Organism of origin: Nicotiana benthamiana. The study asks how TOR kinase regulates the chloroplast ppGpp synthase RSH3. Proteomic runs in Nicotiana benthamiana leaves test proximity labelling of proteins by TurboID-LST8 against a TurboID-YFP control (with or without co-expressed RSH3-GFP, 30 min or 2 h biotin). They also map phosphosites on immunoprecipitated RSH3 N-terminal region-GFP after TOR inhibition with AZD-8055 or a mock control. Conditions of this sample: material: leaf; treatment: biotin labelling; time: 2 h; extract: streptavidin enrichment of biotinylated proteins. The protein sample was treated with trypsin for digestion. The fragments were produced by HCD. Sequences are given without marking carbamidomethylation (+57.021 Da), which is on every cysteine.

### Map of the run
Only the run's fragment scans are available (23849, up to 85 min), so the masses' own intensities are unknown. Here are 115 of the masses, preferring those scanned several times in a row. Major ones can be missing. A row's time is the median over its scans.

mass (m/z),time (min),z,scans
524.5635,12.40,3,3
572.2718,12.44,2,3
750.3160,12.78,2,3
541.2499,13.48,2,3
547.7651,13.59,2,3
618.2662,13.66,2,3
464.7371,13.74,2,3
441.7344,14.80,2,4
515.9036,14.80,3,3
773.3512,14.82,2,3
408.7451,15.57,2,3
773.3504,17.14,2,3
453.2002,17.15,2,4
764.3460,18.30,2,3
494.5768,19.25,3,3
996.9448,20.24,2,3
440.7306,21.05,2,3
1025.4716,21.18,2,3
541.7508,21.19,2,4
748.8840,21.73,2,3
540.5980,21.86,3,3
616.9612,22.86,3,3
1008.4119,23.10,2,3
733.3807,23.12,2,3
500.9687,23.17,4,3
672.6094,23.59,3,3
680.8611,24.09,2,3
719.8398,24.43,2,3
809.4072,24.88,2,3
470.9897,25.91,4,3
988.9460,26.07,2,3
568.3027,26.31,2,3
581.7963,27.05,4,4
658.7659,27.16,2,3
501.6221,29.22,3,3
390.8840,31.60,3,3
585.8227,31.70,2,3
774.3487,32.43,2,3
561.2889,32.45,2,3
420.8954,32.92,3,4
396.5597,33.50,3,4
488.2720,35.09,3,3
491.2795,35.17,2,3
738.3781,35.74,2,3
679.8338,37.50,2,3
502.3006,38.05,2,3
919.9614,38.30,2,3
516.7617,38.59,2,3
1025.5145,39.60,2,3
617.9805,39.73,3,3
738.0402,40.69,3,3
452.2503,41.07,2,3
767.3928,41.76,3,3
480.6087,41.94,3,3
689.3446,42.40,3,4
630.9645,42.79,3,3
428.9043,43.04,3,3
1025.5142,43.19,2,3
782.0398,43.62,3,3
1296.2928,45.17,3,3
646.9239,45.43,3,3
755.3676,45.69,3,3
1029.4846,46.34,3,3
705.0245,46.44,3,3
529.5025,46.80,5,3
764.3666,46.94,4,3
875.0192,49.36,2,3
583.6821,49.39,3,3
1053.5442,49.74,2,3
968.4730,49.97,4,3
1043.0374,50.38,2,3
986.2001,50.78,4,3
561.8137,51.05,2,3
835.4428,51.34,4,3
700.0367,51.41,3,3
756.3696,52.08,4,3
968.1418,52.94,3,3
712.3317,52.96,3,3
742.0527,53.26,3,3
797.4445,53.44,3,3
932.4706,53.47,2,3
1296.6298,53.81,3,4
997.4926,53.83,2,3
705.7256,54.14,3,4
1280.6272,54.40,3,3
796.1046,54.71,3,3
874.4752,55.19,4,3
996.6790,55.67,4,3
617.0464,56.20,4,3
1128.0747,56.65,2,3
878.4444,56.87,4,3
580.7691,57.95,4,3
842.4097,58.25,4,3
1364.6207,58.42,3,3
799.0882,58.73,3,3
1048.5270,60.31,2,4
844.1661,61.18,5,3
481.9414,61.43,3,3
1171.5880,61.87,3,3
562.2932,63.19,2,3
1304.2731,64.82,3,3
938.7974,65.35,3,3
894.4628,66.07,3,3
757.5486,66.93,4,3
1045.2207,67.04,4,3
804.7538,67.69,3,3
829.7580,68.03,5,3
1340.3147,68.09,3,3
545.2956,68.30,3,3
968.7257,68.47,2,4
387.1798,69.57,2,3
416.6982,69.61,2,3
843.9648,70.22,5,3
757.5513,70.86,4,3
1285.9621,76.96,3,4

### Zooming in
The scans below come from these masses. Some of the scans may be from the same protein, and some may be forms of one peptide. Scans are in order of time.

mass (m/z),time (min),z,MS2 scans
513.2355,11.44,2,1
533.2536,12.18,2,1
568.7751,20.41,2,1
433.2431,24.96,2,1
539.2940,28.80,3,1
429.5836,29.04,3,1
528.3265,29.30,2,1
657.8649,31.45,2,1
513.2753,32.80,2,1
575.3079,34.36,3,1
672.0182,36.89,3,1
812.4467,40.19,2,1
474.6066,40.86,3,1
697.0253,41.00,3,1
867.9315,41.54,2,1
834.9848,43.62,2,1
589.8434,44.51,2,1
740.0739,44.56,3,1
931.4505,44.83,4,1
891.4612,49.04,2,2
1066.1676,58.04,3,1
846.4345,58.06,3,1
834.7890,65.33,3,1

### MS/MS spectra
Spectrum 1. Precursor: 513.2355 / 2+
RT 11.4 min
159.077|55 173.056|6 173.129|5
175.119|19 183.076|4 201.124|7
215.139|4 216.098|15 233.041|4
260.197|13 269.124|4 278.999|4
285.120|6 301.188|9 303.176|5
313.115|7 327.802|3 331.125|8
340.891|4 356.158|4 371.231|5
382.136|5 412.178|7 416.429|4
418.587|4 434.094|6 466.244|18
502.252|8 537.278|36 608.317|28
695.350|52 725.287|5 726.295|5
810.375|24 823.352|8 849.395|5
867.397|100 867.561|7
Peak identities: 175.12: y1; 303.18: y2; 466.24: y3; 537.28: y4; 608.32: y5; 695.35: y6; 810.38: y7; 867.40: y8; 159.08: b2; 216.10: b3; 331.13: b4; 849.40: y8-18; 313.12: b4-18; 173.06: internal GD
Best hit: SAGDSAAYQR, 99%
Protein: acetyl-CoA C-acyltransferase (LOC104232816, A0A1U7X0N9, Nicotiana sylvestris)

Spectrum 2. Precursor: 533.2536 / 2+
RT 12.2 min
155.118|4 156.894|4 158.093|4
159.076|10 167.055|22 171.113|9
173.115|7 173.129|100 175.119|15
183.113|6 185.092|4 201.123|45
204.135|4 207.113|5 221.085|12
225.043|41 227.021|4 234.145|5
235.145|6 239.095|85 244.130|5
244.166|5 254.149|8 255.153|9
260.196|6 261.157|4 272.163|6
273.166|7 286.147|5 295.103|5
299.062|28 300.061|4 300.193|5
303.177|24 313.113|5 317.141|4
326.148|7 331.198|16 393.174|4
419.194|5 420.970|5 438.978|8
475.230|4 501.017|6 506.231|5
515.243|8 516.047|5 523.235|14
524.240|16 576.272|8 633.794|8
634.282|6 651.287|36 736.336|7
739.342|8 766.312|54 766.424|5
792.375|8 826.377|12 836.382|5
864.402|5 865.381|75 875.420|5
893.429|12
Peak identities: 175.12: y1; 303.18: y2; 523.24: y4; 651.29: y5; 326.15: y5^2+; 766.31: y6; 865.38: y7; 201.12: b2; 300.19: b3; 158.09: y1-17; 286.15: y2-17; 183.11: b2-18; 173.13: a2
Best hit: TVVDQGM[+31.9898]QR, 85%
Protein: Small ribosomal subunit protein uS11c (rps11, Q3C1M2, Nicotiana sylvestris)

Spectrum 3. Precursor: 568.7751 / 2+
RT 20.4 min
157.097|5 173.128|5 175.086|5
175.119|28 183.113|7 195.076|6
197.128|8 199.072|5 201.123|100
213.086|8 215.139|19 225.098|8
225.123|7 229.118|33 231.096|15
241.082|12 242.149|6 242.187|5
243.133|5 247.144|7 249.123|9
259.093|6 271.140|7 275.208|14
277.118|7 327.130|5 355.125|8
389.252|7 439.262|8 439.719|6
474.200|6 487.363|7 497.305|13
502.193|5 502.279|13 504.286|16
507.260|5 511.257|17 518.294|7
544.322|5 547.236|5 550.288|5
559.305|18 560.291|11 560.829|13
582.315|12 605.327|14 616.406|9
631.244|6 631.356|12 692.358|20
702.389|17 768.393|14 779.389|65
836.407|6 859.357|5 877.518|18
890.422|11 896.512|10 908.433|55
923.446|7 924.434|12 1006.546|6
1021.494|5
Peak identities: 175.12: y1; 389.25: y3; 518.29: y4; 605.33: y5; 692.36: y6; 779.39: y7; 908.43: y8; 511.26: y9^2+; 229.12: b2; 890.42: y8-18; 201.12: a2; 197.13: internal LT-18; 215.14: internal LT; 225.12: internal LE-18; 243.13: internal LE
Best hit: DLESSSELTR, 99%
Protein: a variant or close relative of Glucose-6-phosphate 1-dehydrogenase, chloroplastic (Q43793, Nicotiana tabacum)

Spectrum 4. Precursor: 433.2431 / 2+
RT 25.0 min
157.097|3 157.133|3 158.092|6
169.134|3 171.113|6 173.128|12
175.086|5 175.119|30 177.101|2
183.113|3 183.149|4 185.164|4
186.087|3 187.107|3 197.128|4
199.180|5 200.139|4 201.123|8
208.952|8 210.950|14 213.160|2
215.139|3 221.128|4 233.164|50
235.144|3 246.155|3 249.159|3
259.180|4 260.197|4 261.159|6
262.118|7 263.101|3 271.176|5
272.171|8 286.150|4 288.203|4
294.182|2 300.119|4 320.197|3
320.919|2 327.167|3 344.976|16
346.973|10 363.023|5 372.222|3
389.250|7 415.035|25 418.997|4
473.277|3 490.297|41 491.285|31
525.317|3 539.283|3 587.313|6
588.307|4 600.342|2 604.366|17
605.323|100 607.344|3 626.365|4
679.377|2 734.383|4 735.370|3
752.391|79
Peak identities: 175.12: y1; 288.20: y2; 389.25: y3; 490.30: y4; 605.32: y5; 752.39: y6; 261.16: b2; 158.09: y1-17; 271.18: y2-17; 372.22: y3-17; 587.31: y5-18; 734.38: y6-18; 735.37: y6-17; 233.16: a2; 197.13: internal TL-18; 215.14: internal TL; 263.10: internal FD
Best hit: IFDTTLR, 98%
Protein: 2-isopropylmalate synthase (LOC104225991, A0A1U7WFY8, Nicotiana sylvestris)

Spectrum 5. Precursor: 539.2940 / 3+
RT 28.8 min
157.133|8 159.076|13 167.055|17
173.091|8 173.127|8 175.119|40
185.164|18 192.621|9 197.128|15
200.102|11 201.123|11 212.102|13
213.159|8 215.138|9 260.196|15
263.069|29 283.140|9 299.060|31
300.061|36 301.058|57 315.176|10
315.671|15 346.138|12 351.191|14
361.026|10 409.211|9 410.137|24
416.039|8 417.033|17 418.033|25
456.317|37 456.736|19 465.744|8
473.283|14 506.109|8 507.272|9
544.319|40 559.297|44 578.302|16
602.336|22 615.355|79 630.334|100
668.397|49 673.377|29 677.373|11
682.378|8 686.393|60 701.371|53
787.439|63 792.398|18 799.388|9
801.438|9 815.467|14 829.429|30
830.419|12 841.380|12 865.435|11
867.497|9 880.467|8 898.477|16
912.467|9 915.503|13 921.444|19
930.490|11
Peak identities: 175.12: y1; 473.28: y4; 544.32: y5; 615.36: y6; 686.39: y7; 787.44: y8; 915.50: y9; 315.18: b3; 559.30: b5; 630.33: b6; 315.67: b6^2+; 701.37: b7; 351.19: b7^2+; 829.43: b8; 465.74: b9^2+; 898.48: y9-17; 912.47: b9-18; 456.74: b9-18^2+; 602.34: a6; 673.38: a7; 801.44: a8; 159.08: internal GT; 173.09: internal TA; 200.10: internal AQ
Best hit: RGTPFAAQTAAANAIR, 99%
Protein: Small ribosomal subunit protein uS11c (rps11, Q3C1M2, Nicotiana sylvestris)

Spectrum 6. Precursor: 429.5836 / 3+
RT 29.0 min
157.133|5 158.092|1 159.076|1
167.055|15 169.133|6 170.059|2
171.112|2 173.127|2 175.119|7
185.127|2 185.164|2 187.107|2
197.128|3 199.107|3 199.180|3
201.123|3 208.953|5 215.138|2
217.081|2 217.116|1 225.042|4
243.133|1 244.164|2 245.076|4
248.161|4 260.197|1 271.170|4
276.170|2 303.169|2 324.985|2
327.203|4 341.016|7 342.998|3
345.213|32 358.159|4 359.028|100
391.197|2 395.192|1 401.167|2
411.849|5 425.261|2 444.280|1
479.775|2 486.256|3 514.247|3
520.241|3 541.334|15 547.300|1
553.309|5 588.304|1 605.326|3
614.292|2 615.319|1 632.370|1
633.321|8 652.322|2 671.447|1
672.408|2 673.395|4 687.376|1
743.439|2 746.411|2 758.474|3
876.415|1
Peak identities: 248.16: y2; 345.21: y3; 444.28: y4; 541.33: y5; 271.17: y5^2+; 276.17: b2; 391.20: b3; 520.24: b4; 633.32: b5; 746.41: b6; 327.20: y3-18; 615.32: b5-18; 605.33: a5; 358.16: internal DEI; 486.26: internal KDEI
Best hit: FKDEIIPVPTK, 99%
Protein: acetyl-CoA C-acyltransferase (LOC104232816, A0A1U7X0N9, Nicotiana sylvestris)

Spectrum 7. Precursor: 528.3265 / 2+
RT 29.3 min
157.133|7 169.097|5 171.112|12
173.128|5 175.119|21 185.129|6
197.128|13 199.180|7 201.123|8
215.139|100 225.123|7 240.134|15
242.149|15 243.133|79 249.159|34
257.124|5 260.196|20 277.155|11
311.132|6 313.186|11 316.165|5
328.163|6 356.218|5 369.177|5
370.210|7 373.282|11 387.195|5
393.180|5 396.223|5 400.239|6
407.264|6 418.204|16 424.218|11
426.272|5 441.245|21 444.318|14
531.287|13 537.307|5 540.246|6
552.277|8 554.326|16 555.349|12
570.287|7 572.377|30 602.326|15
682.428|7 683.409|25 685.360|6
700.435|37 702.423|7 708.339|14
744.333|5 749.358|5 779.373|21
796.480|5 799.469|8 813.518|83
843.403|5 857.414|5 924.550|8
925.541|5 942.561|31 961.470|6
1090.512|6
Peak identities: 260.20: y2; 373.28: y3; 444.32: y4; 572.38: y5; 700.44: y6; 813.52: y7; 407.26: y7^2+; 942.56: y8; 243.13: b2; 356.22: b3; 555.35: y5-17; 683.41: y6-17; 924.55: y8-18; 925.54: y8-17; 225.12: b2-18; 215.14: a2; 157.13: internal AI-28; 185.13: internal AI; 242.15: internal LQ; 257.12: internal QQ; 313.19: internal QAI; 328.16: internal QQA; 370.21: internal LQQ; 426.27: internal QAII; 441.25: internal LQQA
Best hit: LELQQAIIK, 99%
Protein: Epidermal growth factor receptor substrate 15-like 1 (LOC104247590, A0A1U7YCY5, Nicotiana sylvestris)

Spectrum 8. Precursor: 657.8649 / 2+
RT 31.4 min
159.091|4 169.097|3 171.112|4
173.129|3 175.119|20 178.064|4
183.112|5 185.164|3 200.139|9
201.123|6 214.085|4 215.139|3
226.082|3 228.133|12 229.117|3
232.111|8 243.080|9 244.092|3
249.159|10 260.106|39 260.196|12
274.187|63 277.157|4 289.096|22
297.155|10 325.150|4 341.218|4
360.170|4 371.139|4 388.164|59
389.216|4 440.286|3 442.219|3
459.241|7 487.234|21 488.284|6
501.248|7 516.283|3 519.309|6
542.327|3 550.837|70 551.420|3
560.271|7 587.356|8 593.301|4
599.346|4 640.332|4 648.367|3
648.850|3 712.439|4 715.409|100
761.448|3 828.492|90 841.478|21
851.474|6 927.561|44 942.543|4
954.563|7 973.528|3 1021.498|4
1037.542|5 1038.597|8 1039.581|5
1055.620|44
Peak identities: 175.12: y1; 274.19: y2; 389.22: y3; 488.28: y4; 587.36: y5; 715.41: y7; 828.49: y8; 927.56: y9; 1055.62: y10; 260.11: b2; 388.16: b3; 487.23: b4; 1038.60: y10-17; 519.31: y10-18^2+; 371.14: b3-17; 232.11: a2; 360.17: a3; 459.24: a4; 171.11: internal IG; 200.14: internal QV-28; 228.13: internal QV; 289.10: internal CQ; 341.22: internal QVI; 501.25: internal CQVI
Best hit: VCQVIGAVVDVR, 99%
Protein: ATP synthase subunit beta (LOC104222954, A0A1U7W1V5, Nicotiana sylvestris)

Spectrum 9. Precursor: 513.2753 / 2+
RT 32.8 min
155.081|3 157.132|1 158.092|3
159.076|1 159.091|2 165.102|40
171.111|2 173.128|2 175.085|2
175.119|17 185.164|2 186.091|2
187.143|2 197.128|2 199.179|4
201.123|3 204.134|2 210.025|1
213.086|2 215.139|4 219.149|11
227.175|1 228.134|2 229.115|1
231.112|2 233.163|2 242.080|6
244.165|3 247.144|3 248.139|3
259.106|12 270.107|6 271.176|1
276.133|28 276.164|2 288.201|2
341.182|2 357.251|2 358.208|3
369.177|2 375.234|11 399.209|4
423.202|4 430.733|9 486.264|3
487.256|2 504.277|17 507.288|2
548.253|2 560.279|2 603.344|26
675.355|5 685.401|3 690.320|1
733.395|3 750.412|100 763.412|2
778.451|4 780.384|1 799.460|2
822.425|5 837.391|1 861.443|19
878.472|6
Peak identities: 175.12: y1; 288.20: y2; 375.23: y3; 504.28: y4; 603.34: y5; 750.41: y6; 878.47: y7; 276.13: b2; 423.20: b3; 158.09: y1-17; 271.18: y2-17; 358.21: y3-17; 486.26: y4-18; 861.44: y7-17; 430.73: y7-18^2+; 259.11: b2-17; 248.14: a2; 173.13: internal SL-28; 201.12: internal SL; 219.15: internal FV-28; 247.14: internal FV
Best hit: FQFVESLR, 99%
Protein: NADH-ubiquinone oxidoreductase chain 4 (nad4, Q5M9Z8, Nicotiana tabacum)

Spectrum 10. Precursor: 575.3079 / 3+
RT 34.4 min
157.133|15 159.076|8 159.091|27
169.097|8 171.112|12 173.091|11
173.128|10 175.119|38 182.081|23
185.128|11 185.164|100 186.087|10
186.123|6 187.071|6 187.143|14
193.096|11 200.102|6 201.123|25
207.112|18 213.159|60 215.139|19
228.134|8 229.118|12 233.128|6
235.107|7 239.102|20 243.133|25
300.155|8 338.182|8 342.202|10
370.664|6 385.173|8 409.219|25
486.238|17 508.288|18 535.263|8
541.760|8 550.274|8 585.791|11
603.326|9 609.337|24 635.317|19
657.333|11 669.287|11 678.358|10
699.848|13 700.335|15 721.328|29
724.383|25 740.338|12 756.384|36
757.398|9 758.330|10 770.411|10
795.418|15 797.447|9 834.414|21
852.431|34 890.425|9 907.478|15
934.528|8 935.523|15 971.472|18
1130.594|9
Peak identities: 175.12: y1; 535.26: y4; 721.33: y6; 834.41: y7; 971.47: y8; 486.24: y8^2+; 550.27: y9^2+; 585.79: y10^2+; 635.32: y11^2+; 699.85: y12^2+; 756.38: y13^2+; 213.16: b2; 657.33: y6-64; 770.41: y7-64; 907.48: y8-64; 541.76: y9-17^2+; 603.33: y11-64^2+; 724.38: y13-64^2+; 185.16: a2; 300.16: internal EVA; 342.20: internal VLE
Best hit: LVLEVAQHLGENM[+15.9949]VR, 99%
Protein: ATP synthase subunit beta (LOC104222954, A0A1U7W1V5, Nicotiana sylvestris)

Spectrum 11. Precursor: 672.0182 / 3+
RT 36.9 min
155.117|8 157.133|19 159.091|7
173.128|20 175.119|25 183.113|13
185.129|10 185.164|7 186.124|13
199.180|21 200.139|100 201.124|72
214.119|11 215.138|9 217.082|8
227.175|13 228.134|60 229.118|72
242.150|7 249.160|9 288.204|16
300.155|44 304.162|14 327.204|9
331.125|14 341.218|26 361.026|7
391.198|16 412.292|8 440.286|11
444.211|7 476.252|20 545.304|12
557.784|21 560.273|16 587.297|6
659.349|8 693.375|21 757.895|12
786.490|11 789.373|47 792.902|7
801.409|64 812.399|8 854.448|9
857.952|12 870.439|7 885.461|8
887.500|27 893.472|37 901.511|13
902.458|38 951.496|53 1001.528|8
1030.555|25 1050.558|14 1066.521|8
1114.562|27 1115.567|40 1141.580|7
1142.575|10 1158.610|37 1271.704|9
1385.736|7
Peak identities: 175.12: y1; 288.20: y2; 545.30: y4; 786.49: y6; 901.51: y7; 1030.56: y8; 1158.61: y9; 1271.70: y10; 1385.74: y11; 693.38: y11^2+; 757.90: y12^2+; 801.41: y13^2+; 857.95: y14^2+; 893.47: y15^2+; 229.12: b2; 300.16: b3; 1141.58: y9-17; 792.90: y13-17^2+; 201.12: a2; 331.13: internal SEN; 444.21: internal ISEN; 1142.58: y9-17 isotope
Best hit: VEAISENIQEDIKQEIR, 99%
Protein: 4-alpha-glucanotransferase DPE2 (LOC107798208, A0AC58TLN6, Nicotiana tabacum)
Looks chimeric with: IINVIGEAIDER, charge 2, m/z 671.37; its peaks: 227.18: b2; 304.16: y2; 341.22: b3; 440.29: b4; 789.37: y7; 902.46: y8; 1001.53: y9; 1115.57: y10

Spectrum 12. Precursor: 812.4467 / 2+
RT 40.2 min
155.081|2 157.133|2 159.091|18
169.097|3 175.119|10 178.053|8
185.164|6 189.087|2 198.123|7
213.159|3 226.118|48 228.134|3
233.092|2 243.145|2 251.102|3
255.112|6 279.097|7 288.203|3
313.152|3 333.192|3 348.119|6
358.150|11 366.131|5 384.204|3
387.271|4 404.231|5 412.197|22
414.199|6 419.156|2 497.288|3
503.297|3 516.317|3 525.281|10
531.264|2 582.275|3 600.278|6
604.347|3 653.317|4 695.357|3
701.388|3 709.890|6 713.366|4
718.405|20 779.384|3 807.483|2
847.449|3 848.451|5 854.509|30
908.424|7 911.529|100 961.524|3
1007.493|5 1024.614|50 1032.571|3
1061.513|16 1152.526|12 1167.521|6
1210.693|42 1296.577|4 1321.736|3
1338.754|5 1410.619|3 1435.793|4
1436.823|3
Peak identities: 175.12: y1; 288.20: y2; 387.27: y3; 516.32: y4; 854.51: y7; 911.53: y8; 1024.61: y9; 1210.69: y10; 1338.75: y11; 1435.79: y12; 718.41: y12^2+; 189.09: b2; 414.20: b4; 600.28: b5; 713.37: b6; 1321.74: y11-17; 709.89: y12-17^2+; 695.36: b6-18; 155.08: internal GP; 185.16: internal VI-28; 198.12: internal PQ-28; 213.16: internal VI; 226.12: internal PQ; 313.15: internal SPQ; 412.20: internal PQW; 525.28: internal PQWL; 159.09: imm. W
Best hit: TSPQWLGPQIEVIR, 99%
Protein: Phenylalanine ammonia-lyase (TPA1, P25872, Nicotiana tabacum) (or a close relative)

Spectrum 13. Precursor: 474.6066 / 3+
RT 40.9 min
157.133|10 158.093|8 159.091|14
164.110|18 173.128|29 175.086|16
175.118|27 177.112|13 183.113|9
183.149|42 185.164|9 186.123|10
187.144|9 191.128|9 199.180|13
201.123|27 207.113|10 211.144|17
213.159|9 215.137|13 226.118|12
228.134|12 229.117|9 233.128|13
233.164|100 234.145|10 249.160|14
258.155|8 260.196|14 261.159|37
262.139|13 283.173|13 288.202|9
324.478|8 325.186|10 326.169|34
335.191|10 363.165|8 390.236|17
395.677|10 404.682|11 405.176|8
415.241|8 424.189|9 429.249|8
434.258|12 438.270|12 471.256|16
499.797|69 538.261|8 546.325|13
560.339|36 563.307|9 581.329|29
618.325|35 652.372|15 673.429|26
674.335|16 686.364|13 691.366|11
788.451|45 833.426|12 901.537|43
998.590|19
Peak identities: 262.14: y2; 390.24: y3; 560.34: y5; 673.43: y6; 788.45: y7; 901.54: y8; 998.59: y9; 499.80: y9^2+; 581.33: y10^2+; 261.16: b2; 233.16: a2; 326.17: internal PLD
Best hit: FLYPLDIGIKDK, 99%
Protein: Formate--tetrahydrofolate ligase (LOC104227962, A0A1U7WVD5, Nicotiana sylvestris)

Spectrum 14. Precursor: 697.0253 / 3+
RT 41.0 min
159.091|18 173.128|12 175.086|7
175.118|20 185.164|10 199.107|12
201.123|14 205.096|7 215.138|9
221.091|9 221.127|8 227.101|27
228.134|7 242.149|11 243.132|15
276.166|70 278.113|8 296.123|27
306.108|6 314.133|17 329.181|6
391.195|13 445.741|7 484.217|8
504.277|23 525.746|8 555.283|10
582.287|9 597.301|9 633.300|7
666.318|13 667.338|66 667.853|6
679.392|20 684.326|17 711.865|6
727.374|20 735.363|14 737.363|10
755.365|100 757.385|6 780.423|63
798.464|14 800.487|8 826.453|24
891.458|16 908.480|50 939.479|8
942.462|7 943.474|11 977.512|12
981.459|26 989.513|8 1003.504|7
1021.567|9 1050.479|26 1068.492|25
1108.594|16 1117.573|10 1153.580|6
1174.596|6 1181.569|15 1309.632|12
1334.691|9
Peak identities: 175.12: y1; 276.17: y2; 391.20: y3; 504.28: y4; 667.34: y5; 780.42: y6; 908.48: y7; 1021.57: y8; 1108.59: y9; 1334.69: y11; 667.85: y11^2+; 484.22: b4; 597.30: b5; 684.33: b6; 755.37: b7; 981.46: b9; 1068.49: b10; 1181.57: b11; 1309.63: b12; 711.87: b13^2+; 891.46: y7-17; 445.74: y7-18^2+; 666.32: b6-18; 737.36: b7-18; 1050.48: b10-18; 525.75: b10-18^2+; 582.29: b11-18^2+; 727.37: a7; 1153.58: a11; 173.13: internal LS-28; 199.11: internal PE-28; 201.12: internal LS; 227.10: internal PE; 242.15: internal LQ; 296.12: internal PES-18; 314.13: internal PES; 329.18: internal SLQ
Best hit: DRPDLSAPESLQLYLDTR, 99%
Protein: Eukaryotic translation initiation factor 3 subunit A (TIF3A1, Q40554, Nicotiana tabacum)

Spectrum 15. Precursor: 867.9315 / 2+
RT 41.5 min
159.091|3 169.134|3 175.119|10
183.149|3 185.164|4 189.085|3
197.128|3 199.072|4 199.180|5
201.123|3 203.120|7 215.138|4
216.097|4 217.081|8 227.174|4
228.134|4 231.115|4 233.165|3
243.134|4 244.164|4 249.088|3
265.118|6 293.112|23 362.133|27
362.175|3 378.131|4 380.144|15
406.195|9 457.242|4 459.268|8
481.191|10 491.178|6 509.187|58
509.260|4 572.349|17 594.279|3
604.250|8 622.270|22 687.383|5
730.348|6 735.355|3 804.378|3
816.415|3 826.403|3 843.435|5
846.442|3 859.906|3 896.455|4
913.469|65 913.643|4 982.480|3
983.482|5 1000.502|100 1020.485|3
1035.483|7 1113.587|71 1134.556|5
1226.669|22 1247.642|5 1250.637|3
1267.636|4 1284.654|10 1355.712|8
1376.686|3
Peak identities: 175.12: y1; 459.27: y4; 572.35: y5; 687.38: y6; 816.42: y7; 913.47: y8; 457.24: y8^2+; 1000.50: y9; 1113.59: y10; 1226.67: y11; 1355.71: y12; 217.08: b2; 380.14: b3; 509.19: b4; 622.27: b5; 735.36: b6; 983.48: y9-17; 199.07: b2-18; 362.13: b3-18; 491.18: b4-18; 804.38: b7-18; 189.09: a2; 481.19: a4; 594.28: a5; 199.18: internal II-28; 201.12: internal IS; 215.14: internal EI-28; 227.17: internal II; 228.13: internal LN; 243.13: internal EI; 265.12: internal TY; 293.11: internal YE; 406.20: internal YEI
Best hit: DTYEIISPEDIGLNR, 99%
Protein: 2-isopropylmalate synthase (LOC104225991, A0A1U7WFY8, Nicotiana sylvestris)

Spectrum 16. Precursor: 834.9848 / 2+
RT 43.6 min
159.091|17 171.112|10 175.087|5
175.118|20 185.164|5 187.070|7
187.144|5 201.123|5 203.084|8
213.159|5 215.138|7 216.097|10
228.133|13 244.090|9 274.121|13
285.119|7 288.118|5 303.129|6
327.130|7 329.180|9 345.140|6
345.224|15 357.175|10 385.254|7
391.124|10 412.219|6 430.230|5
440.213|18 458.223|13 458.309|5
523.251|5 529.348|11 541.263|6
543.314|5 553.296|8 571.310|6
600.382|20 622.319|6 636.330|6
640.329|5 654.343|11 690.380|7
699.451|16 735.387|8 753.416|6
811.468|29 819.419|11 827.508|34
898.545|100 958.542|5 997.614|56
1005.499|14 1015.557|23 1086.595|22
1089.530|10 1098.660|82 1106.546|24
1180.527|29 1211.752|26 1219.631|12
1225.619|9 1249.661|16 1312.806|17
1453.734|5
Peak identities: 175.12: y1; 345.22: y3; 458.31: y4; 529.35: y5; 600.38: y6; 699.45: y7; 827.51: y8; 898.55: y9; 997.61: y10; 1098.66: y11; 1211.75: y12; 171.11: b2; 228.13: b3; 357.18: b4; 458.22: b5; 571.31: b6; 440.21: b5-18; 553.30: b6-18; 654.34: b7-18; 753.42: b8-18; 329.18: a4; 430.23: a5; 543.31: a6; 187.07: internal GE; 187.14: internal TL-28; 201.12: internal TV; 215.14: internal TL; 244.09: internal GGE; 288.12: internal GET; 345.14: internal GGET
Best hit: LGGETLTVAQVAAIAVR, 99%
Protein: a variant or close relative of Phenylalanine ammonia-lyase (TPA1, P25872, Nicotiana tabacum)
Looks chimeric with: TNSFLTWESLESVR, charge 2, m/z 834.92; its peaks: 216.10: b2; 303.13: b3; 690.38: y6; 819.42: y7; 1005.50: y8; 1106.55: y9; 1219.63: y10; 1453.73: y12

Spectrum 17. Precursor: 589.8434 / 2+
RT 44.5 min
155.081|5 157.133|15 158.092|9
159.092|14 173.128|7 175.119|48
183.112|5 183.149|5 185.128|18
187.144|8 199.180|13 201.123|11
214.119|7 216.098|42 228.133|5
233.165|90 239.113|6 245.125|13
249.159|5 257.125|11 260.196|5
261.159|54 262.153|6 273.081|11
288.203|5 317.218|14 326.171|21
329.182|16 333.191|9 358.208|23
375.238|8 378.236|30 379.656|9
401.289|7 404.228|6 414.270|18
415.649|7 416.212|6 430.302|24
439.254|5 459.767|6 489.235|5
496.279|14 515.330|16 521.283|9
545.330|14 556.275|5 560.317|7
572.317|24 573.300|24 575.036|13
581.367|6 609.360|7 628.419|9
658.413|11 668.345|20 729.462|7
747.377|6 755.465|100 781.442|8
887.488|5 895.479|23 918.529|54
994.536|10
Compared with scan 13, this peptide measures about 243.13 Da lighter. The peaks in common include scan 13's b2. Shifted by that mass: scan 13's y5 to 317.22 (y3 here), y6 to 430.30 (y4 here), y7 to 545.33 (y5 here), y8 to 658.41 (y6 here), y9 to 755.47 (y7 here).
Peak identities: 260.20: y2; 317.22: y3; 430.30: y4; 545.33: y5; 658.41: y6; 755.47: y7; 378.24: y7^2+; 918.53: y8; 459.77: y8^2+; 261.16: b2; 233.17: a2; 326.17: internal PLD; 439.25: internal PLDI; 489.24: internal YPLD; 496.28: internal PLDIG; 609.36: internal PLDIGI
Best hit: FLYPLDIGIK, 99%
Protein: Formate--tetrahydrofolate ligase (LOC104227962, A0A1U7WVD5, Nicotiana sylvestris)

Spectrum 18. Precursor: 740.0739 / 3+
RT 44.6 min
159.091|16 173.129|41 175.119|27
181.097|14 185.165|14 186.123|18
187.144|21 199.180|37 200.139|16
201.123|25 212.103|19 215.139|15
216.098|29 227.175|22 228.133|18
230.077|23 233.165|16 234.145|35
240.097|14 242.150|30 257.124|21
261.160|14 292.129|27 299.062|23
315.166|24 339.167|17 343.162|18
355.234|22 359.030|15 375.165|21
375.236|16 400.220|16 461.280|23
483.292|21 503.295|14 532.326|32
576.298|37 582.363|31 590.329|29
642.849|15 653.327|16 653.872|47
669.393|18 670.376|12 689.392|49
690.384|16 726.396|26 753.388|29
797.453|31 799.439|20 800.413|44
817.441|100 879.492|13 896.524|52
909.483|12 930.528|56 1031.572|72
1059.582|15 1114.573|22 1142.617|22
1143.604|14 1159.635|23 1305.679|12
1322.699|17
Peak identities: 234.15: y2; 461.28: y4; 576.30: y5; 689.39: y6; 817.44: y7; 930.53: y8; 1031.57: y9; 1159.64: y10; 1322.70: y11; 227.18: b2; 355.23: b3; 483.29: b4; 582.36: b5; 669.39: b6; 797.45: b7; 896.52: b8; 1059.58: b9; 799.44: y7-18; 800.41: y7-17; 400.22: y7-18^2+; 1142.62: y10-17; 1305.68: y11-17; 879.49: b8-17; 199.18: a2; 173.13: internal IS-28; 187.14: internal TI-28; 200.14: internal QV-28; 201.12: internal IS; 215.14: internal TI; 216.10: internal SQ; 228.13: internal QV; 230.08: internal DN; 242.15: internal LQ; 257.12: internal QQ; 292.13: internal YQ; 315.17: internal QVS; 343.16: internal IDN
Best hit: LLQQVSQVYQTIQIDNISK, 99%
Protein: Eukaryotic translation initiation factor 3 subunit A (TIF3A1, Q40554, Nicotiana tabacum)

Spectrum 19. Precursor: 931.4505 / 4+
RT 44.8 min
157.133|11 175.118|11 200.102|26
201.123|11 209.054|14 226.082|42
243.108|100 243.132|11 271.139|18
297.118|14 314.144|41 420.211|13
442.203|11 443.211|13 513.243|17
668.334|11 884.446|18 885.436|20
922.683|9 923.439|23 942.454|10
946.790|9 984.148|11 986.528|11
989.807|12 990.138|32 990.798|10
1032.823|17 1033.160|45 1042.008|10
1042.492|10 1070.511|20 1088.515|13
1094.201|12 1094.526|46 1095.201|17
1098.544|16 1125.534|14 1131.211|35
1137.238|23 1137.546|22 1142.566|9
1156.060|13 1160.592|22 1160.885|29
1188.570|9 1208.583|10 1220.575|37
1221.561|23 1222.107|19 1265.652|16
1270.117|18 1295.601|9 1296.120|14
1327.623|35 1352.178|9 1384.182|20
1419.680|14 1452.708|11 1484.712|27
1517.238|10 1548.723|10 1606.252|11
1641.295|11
Peak identities: 420.21: y4; 1142.57: y10; 884.45: y15^2+; 1098.54: y19^2+; 1156.06: y20^2+; 1220.58: y21^2+; 1270.12: y22^2+; 1327.62: y23^2+; 885.44: y23^3+; 1384.18: y24^2+; 1419.68: y25^2+; 946.79: y25^3+; 989.81: y26^3+; 1548.72: y27^2+; 1032.82: y27^3+; 1070.51: y28^3+; 1094.20: y29^3+; 243.11: b2; 314.14: b3; 442.20: b4; 513.24: b5; 1042.01: b19^2+; 1125.53: y10-17; 226.08: b2-17; 297.12: b3-17; 200.10: internal QA; 201.12: internal LS; 243.13: internal LE; 271.14: internal AQA; 443.21: internal ALEE; 990.14: y26^3+ isotope; 1033.16: y27^3+ isotope; 1094.53: y29^3+ isotope
Best hit: NQAQALEEALDVEDLEADKRPEDLM[+15.9949]LSYVSGEK with an M+1 precursor, 98%
Protein: Eukaryotic translation initiation factor 3 subunit A (TIF3A1, Q40554, Nicotiana tabacum)

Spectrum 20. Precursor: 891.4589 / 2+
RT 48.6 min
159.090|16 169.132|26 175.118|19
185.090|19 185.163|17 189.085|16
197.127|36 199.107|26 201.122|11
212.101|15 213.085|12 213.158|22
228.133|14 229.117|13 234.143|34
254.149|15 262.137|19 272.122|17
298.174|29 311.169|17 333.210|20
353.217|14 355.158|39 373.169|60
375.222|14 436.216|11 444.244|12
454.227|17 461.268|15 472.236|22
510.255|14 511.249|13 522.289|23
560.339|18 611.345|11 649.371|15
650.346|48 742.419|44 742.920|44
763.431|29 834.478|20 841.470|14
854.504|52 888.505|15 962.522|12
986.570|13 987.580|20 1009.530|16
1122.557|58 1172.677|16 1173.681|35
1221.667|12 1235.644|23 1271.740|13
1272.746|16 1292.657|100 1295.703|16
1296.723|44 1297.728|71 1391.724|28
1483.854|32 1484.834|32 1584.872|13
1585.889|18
Peak identities: 262.14: y2; 375.22: y3; 522.29: y4; 650.35: y6; 763.43: y7; 834.48: y8; 962.52: y9; 1122.56: y10; 1235.64: y11; 1292.66: y12; 1391.72: y13; 189.09: b2; 272.12: b3-18; 373.17: b4-18; 472.24: b5-18
Best hit: STTTVGLCQALGAFLDK, 99%
Protein: Formate--tetrahydrofolate ligase (LOC104227962, A0A1U7WVD5, Nicotiana sylvestris)

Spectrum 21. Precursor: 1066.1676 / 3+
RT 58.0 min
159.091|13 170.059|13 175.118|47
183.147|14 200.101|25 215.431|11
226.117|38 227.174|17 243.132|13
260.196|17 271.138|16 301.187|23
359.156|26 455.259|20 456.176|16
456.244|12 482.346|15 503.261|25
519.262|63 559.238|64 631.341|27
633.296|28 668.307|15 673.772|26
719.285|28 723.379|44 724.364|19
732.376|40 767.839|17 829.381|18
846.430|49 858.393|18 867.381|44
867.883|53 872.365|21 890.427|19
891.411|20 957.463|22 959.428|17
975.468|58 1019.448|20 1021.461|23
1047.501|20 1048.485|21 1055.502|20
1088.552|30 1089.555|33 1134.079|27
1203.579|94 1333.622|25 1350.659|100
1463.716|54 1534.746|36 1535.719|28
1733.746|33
Peak identities: 260.20: y2; 631.34: y5; 732.38: y6; 846.43: y7; 975.47: y8; 1088.55: y9; 1203.58: y10; 1350.66: y11; 1463.72: y12; 1534.75: y13; 359.16: b3; 559.24: b5; 872.37: b8; 1019.45: b9; 767.84: b14^2+; 1733.75: b16; 867.38: b16^2+; 957.46: y8-18; 1333.62: y11-17; 723.38: y12-18^2+; 226.12: b2-18; 673.77: b12-18^2+; 200.10: internal AQ; 243.13: internal LE; 271.14: internal AQA; 719.29: internal PSEFEE; 867.88: b16^2+ isotope; 1089.56: y9 isotope
Best hit: DKDAEPSEFEESVAQALFDLENTNQELK, 99%
Protein: 40S ribosomal protein S7 (LOC104233039, A0A1U7XDX1, Nicotiana sylvestris)

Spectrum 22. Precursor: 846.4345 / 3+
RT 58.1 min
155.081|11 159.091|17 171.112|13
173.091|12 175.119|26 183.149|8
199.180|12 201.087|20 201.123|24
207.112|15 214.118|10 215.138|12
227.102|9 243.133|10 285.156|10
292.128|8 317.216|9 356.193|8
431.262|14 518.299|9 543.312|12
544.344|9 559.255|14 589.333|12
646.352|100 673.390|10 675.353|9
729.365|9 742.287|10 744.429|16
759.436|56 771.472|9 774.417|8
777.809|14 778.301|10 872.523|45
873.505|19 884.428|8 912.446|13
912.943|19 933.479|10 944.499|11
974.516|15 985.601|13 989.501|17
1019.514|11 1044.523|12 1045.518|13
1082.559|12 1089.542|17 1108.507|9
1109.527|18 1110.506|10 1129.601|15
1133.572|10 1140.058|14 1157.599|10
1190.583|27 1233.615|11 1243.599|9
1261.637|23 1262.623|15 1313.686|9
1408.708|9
Peak identities: 317.22: y3; 431.26: y4; 544.34: y5; 673.39: y6; 744.43: y7; 974.52: y9; 1089.54: y10; 1190.58: y11; 1261.64: y12; 1408.71: y13; 1233.62: y24^2+; 292.13: b3; 675.35: b7; 774.42: b8; 1129.60: b12; 1243.60: y12-18; 559.26: b6-17; 207.11: a2; 285.16: internal ANV; 356.19: internal AVNA
Best hit: AYGANVVVAVNAFATDTEAELNAVK, 99%
Protein: a variant or close relative of Formate--tetrahydrofolate ligase (LOC104227962, A0A1U7WVD5, Nicotiana sylvestris)

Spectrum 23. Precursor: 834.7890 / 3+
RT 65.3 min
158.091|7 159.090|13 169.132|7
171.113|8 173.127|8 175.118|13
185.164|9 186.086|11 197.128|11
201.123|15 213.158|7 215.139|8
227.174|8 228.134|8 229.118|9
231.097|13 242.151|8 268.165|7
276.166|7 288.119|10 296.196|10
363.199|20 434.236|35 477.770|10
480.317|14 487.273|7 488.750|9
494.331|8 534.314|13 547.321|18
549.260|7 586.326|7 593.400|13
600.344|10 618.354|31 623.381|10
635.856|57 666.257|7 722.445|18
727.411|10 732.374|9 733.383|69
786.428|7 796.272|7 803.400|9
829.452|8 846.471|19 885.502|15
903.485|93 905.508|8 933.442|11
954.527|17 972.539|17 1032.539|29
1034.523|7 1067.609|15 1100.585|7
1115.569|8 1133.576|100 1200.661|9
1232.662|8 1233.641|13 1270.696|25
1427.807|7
Peak identities: 175.12: y1; 276.17: y2; 363.20: y3; 434.24: y4; 547.32: y5; 618.35: y6; 733.38: y7; 846.47: y8; 903.49: y9; 1032.54: y10; 1133.58: y11; 197.13: b2; 296.20: b3; 480.32: b5; 593.40: b6; 722.45: b7; 885.50: b8; 972.54: b9; 1270.70: b12; 158.09: y1-17; 600.34: y6-18; 1115.57: y11-18; 954.53: b9-18; 1067.61: b10-18; 169.13: a2; 171.11: internal VA; 173.13: internal SL-28; 186.09: internal NA; 201.12: internal SL; 227.17: internal LL; 228.13: internal LN; 229.12: internal ID; 231.10: internal TE; 268.17: internal PVA; 288.12: internal TEG; 494.33: internal PVALL
Best hit: VPVALLEYSLNAVTEGIDAIASTR, 98%
Protein: 2-isopropylmalate synthase (LOC104225991, A0A1U7WFY8, Nicotiana sylvestris)

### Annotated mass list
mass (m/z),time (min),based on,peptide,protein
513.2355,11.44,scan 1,SAGDSAAYQR,acetyl-CoA C-acyltransferase (A0A1U7X0N9)
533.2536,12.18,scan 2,TVVDQGM[+31.9898]QR,rps11
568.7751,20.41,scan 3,DLESSSELTR,"a variant or close relative of Glucose-6-phosphate 1-dehydrogenase, chloroplastic (Q43793)"
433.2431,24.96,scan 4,IFDTTLR,2-isopropylmalate synthase (A0A1U7WFY8)
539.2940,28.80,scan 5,RGTPFAAQTAAANAIR,rps11
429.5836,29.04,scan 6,FKDEIIPVPTK,acetyl-CoA C-acyltransferase (A0A1U7X0N9)
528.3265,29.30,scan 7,LELQQAIIK,Epidermal growth factor receptor substrate 15-like 1 (A0A1U7YCY5)
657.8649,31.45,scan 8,VCQVIGAVVDVR,ATP synthase subunit beta (A0A1U7W1V5)
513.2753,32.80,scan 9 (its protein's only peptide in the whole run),FQFVESLR,nad4 (rests on one peptide)
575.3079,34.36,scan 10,LVLEVAQHLGENM[+15.9949]VR,ATP synthase subunit beta (A0A1U7W1V5)
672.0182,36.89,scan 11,VEAISENIQEDIKQEIR,4-alpha-glucanotransferase DPE2 (A0AC58TLN6)
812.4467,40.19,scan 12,TSPQWLGPQIEVIR,TPA1 (or a close relative)
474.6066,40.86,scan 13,FLYPLDIGIKDK,Formate--tetrahydrofolate ligase (A0A1U7WVD5)
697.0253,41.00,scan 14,DRPDLSAPESLQLYLDTR,TIF3A1
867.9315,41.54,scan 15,DTYEIISPEDIGLNR,2-isopropylmalate synthase (A0A1U7WFY8)
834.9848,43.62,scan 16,LGGETLTVAQVAAIAVR,a variant or close relative of TPA1
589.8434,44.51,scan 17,FLYPLDIGIK,Formate--tetrahydrofolate ligase (A0A1U7WVD5)
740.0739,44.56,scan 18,LLQQVSQVYQTIQIDNISK,TIF3A1
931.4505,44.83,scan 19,NQAQALEEALDVEDLEADKRPEDLM[+15.9949]LSYVSGEK with an M+1 precursor,TIF3A1
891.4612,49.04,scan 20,STTTVGLCQALGAFLDK,Formate--tetrahydrofolate ligase (A0A1U7WVD5)
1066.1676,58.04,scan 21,DKDAEPSEFEESVAQALFDLENTNQELK,40S ribosomal protein S7 (A0A1U7XDX1)
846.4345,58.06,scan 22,AYGANVVVAVNAFATDTEAELNAVK,a variant or close relative of Formate--tetrahydrofolate ligase (A0A1U7WVD5)
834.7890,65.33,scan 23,VPVALLEYSLNAVTEGIDAIASTR,2-isopropylmalate synthase (A0A1U7WFY8)

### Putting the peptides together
- Scans 1 and 6: 2 peptides of acetyl-CoA C-acyltransferase (LOC104232816, A0A1U7X0N9, Nicotiana sylvestris). These scans cover residues 37-46 and 236-246 of its 464 residues.
- Scans 2 and 5: 2 peptides of Small ribosomal subunit protein uS11c (rps11, Q3C1M2, Nicotiana sylvestris). These scans cover residues 66-90 of its 138 residues.
- Scans 4, 15 and 23: 3 peptides of 2-isopropylmalate synthase (LOC104225991, A0A1U7WFY8, Nicotiana sylvestris). These scans cover residues 67-73, 380-394 and 516-539 of its 606 residues.
- Scans 8 and 10: 2 peptides of ATP synthase subunit beta (LOC104222954, A0A1U7W1V5, Nicotiana sylvestris). These scans cover residues 92-103 and 124-138 of its 560 residues.
- Scans 12 and 16: 2 peptides of Phenylalanine ammonia-lyase (TPA1, P25872, Nicotiana tabacum) or of its close relatives.
- Scans 13, 17, 20 and 22: 4 peptides of Formate--tetrahydrofolate ligase (LOC104227962, A0A1U7WVD5, Nicotiana sylvestris) or of its close relatives.
- Scans 14, 18 and 19: 3 peptides of Eukaryotic translation initiation factor 3 subunit A (TIF3A1, Q40554, Nicotiana tabacum). These scans cover residues 105-137, 217-234 and 454-472 of its 958 residues.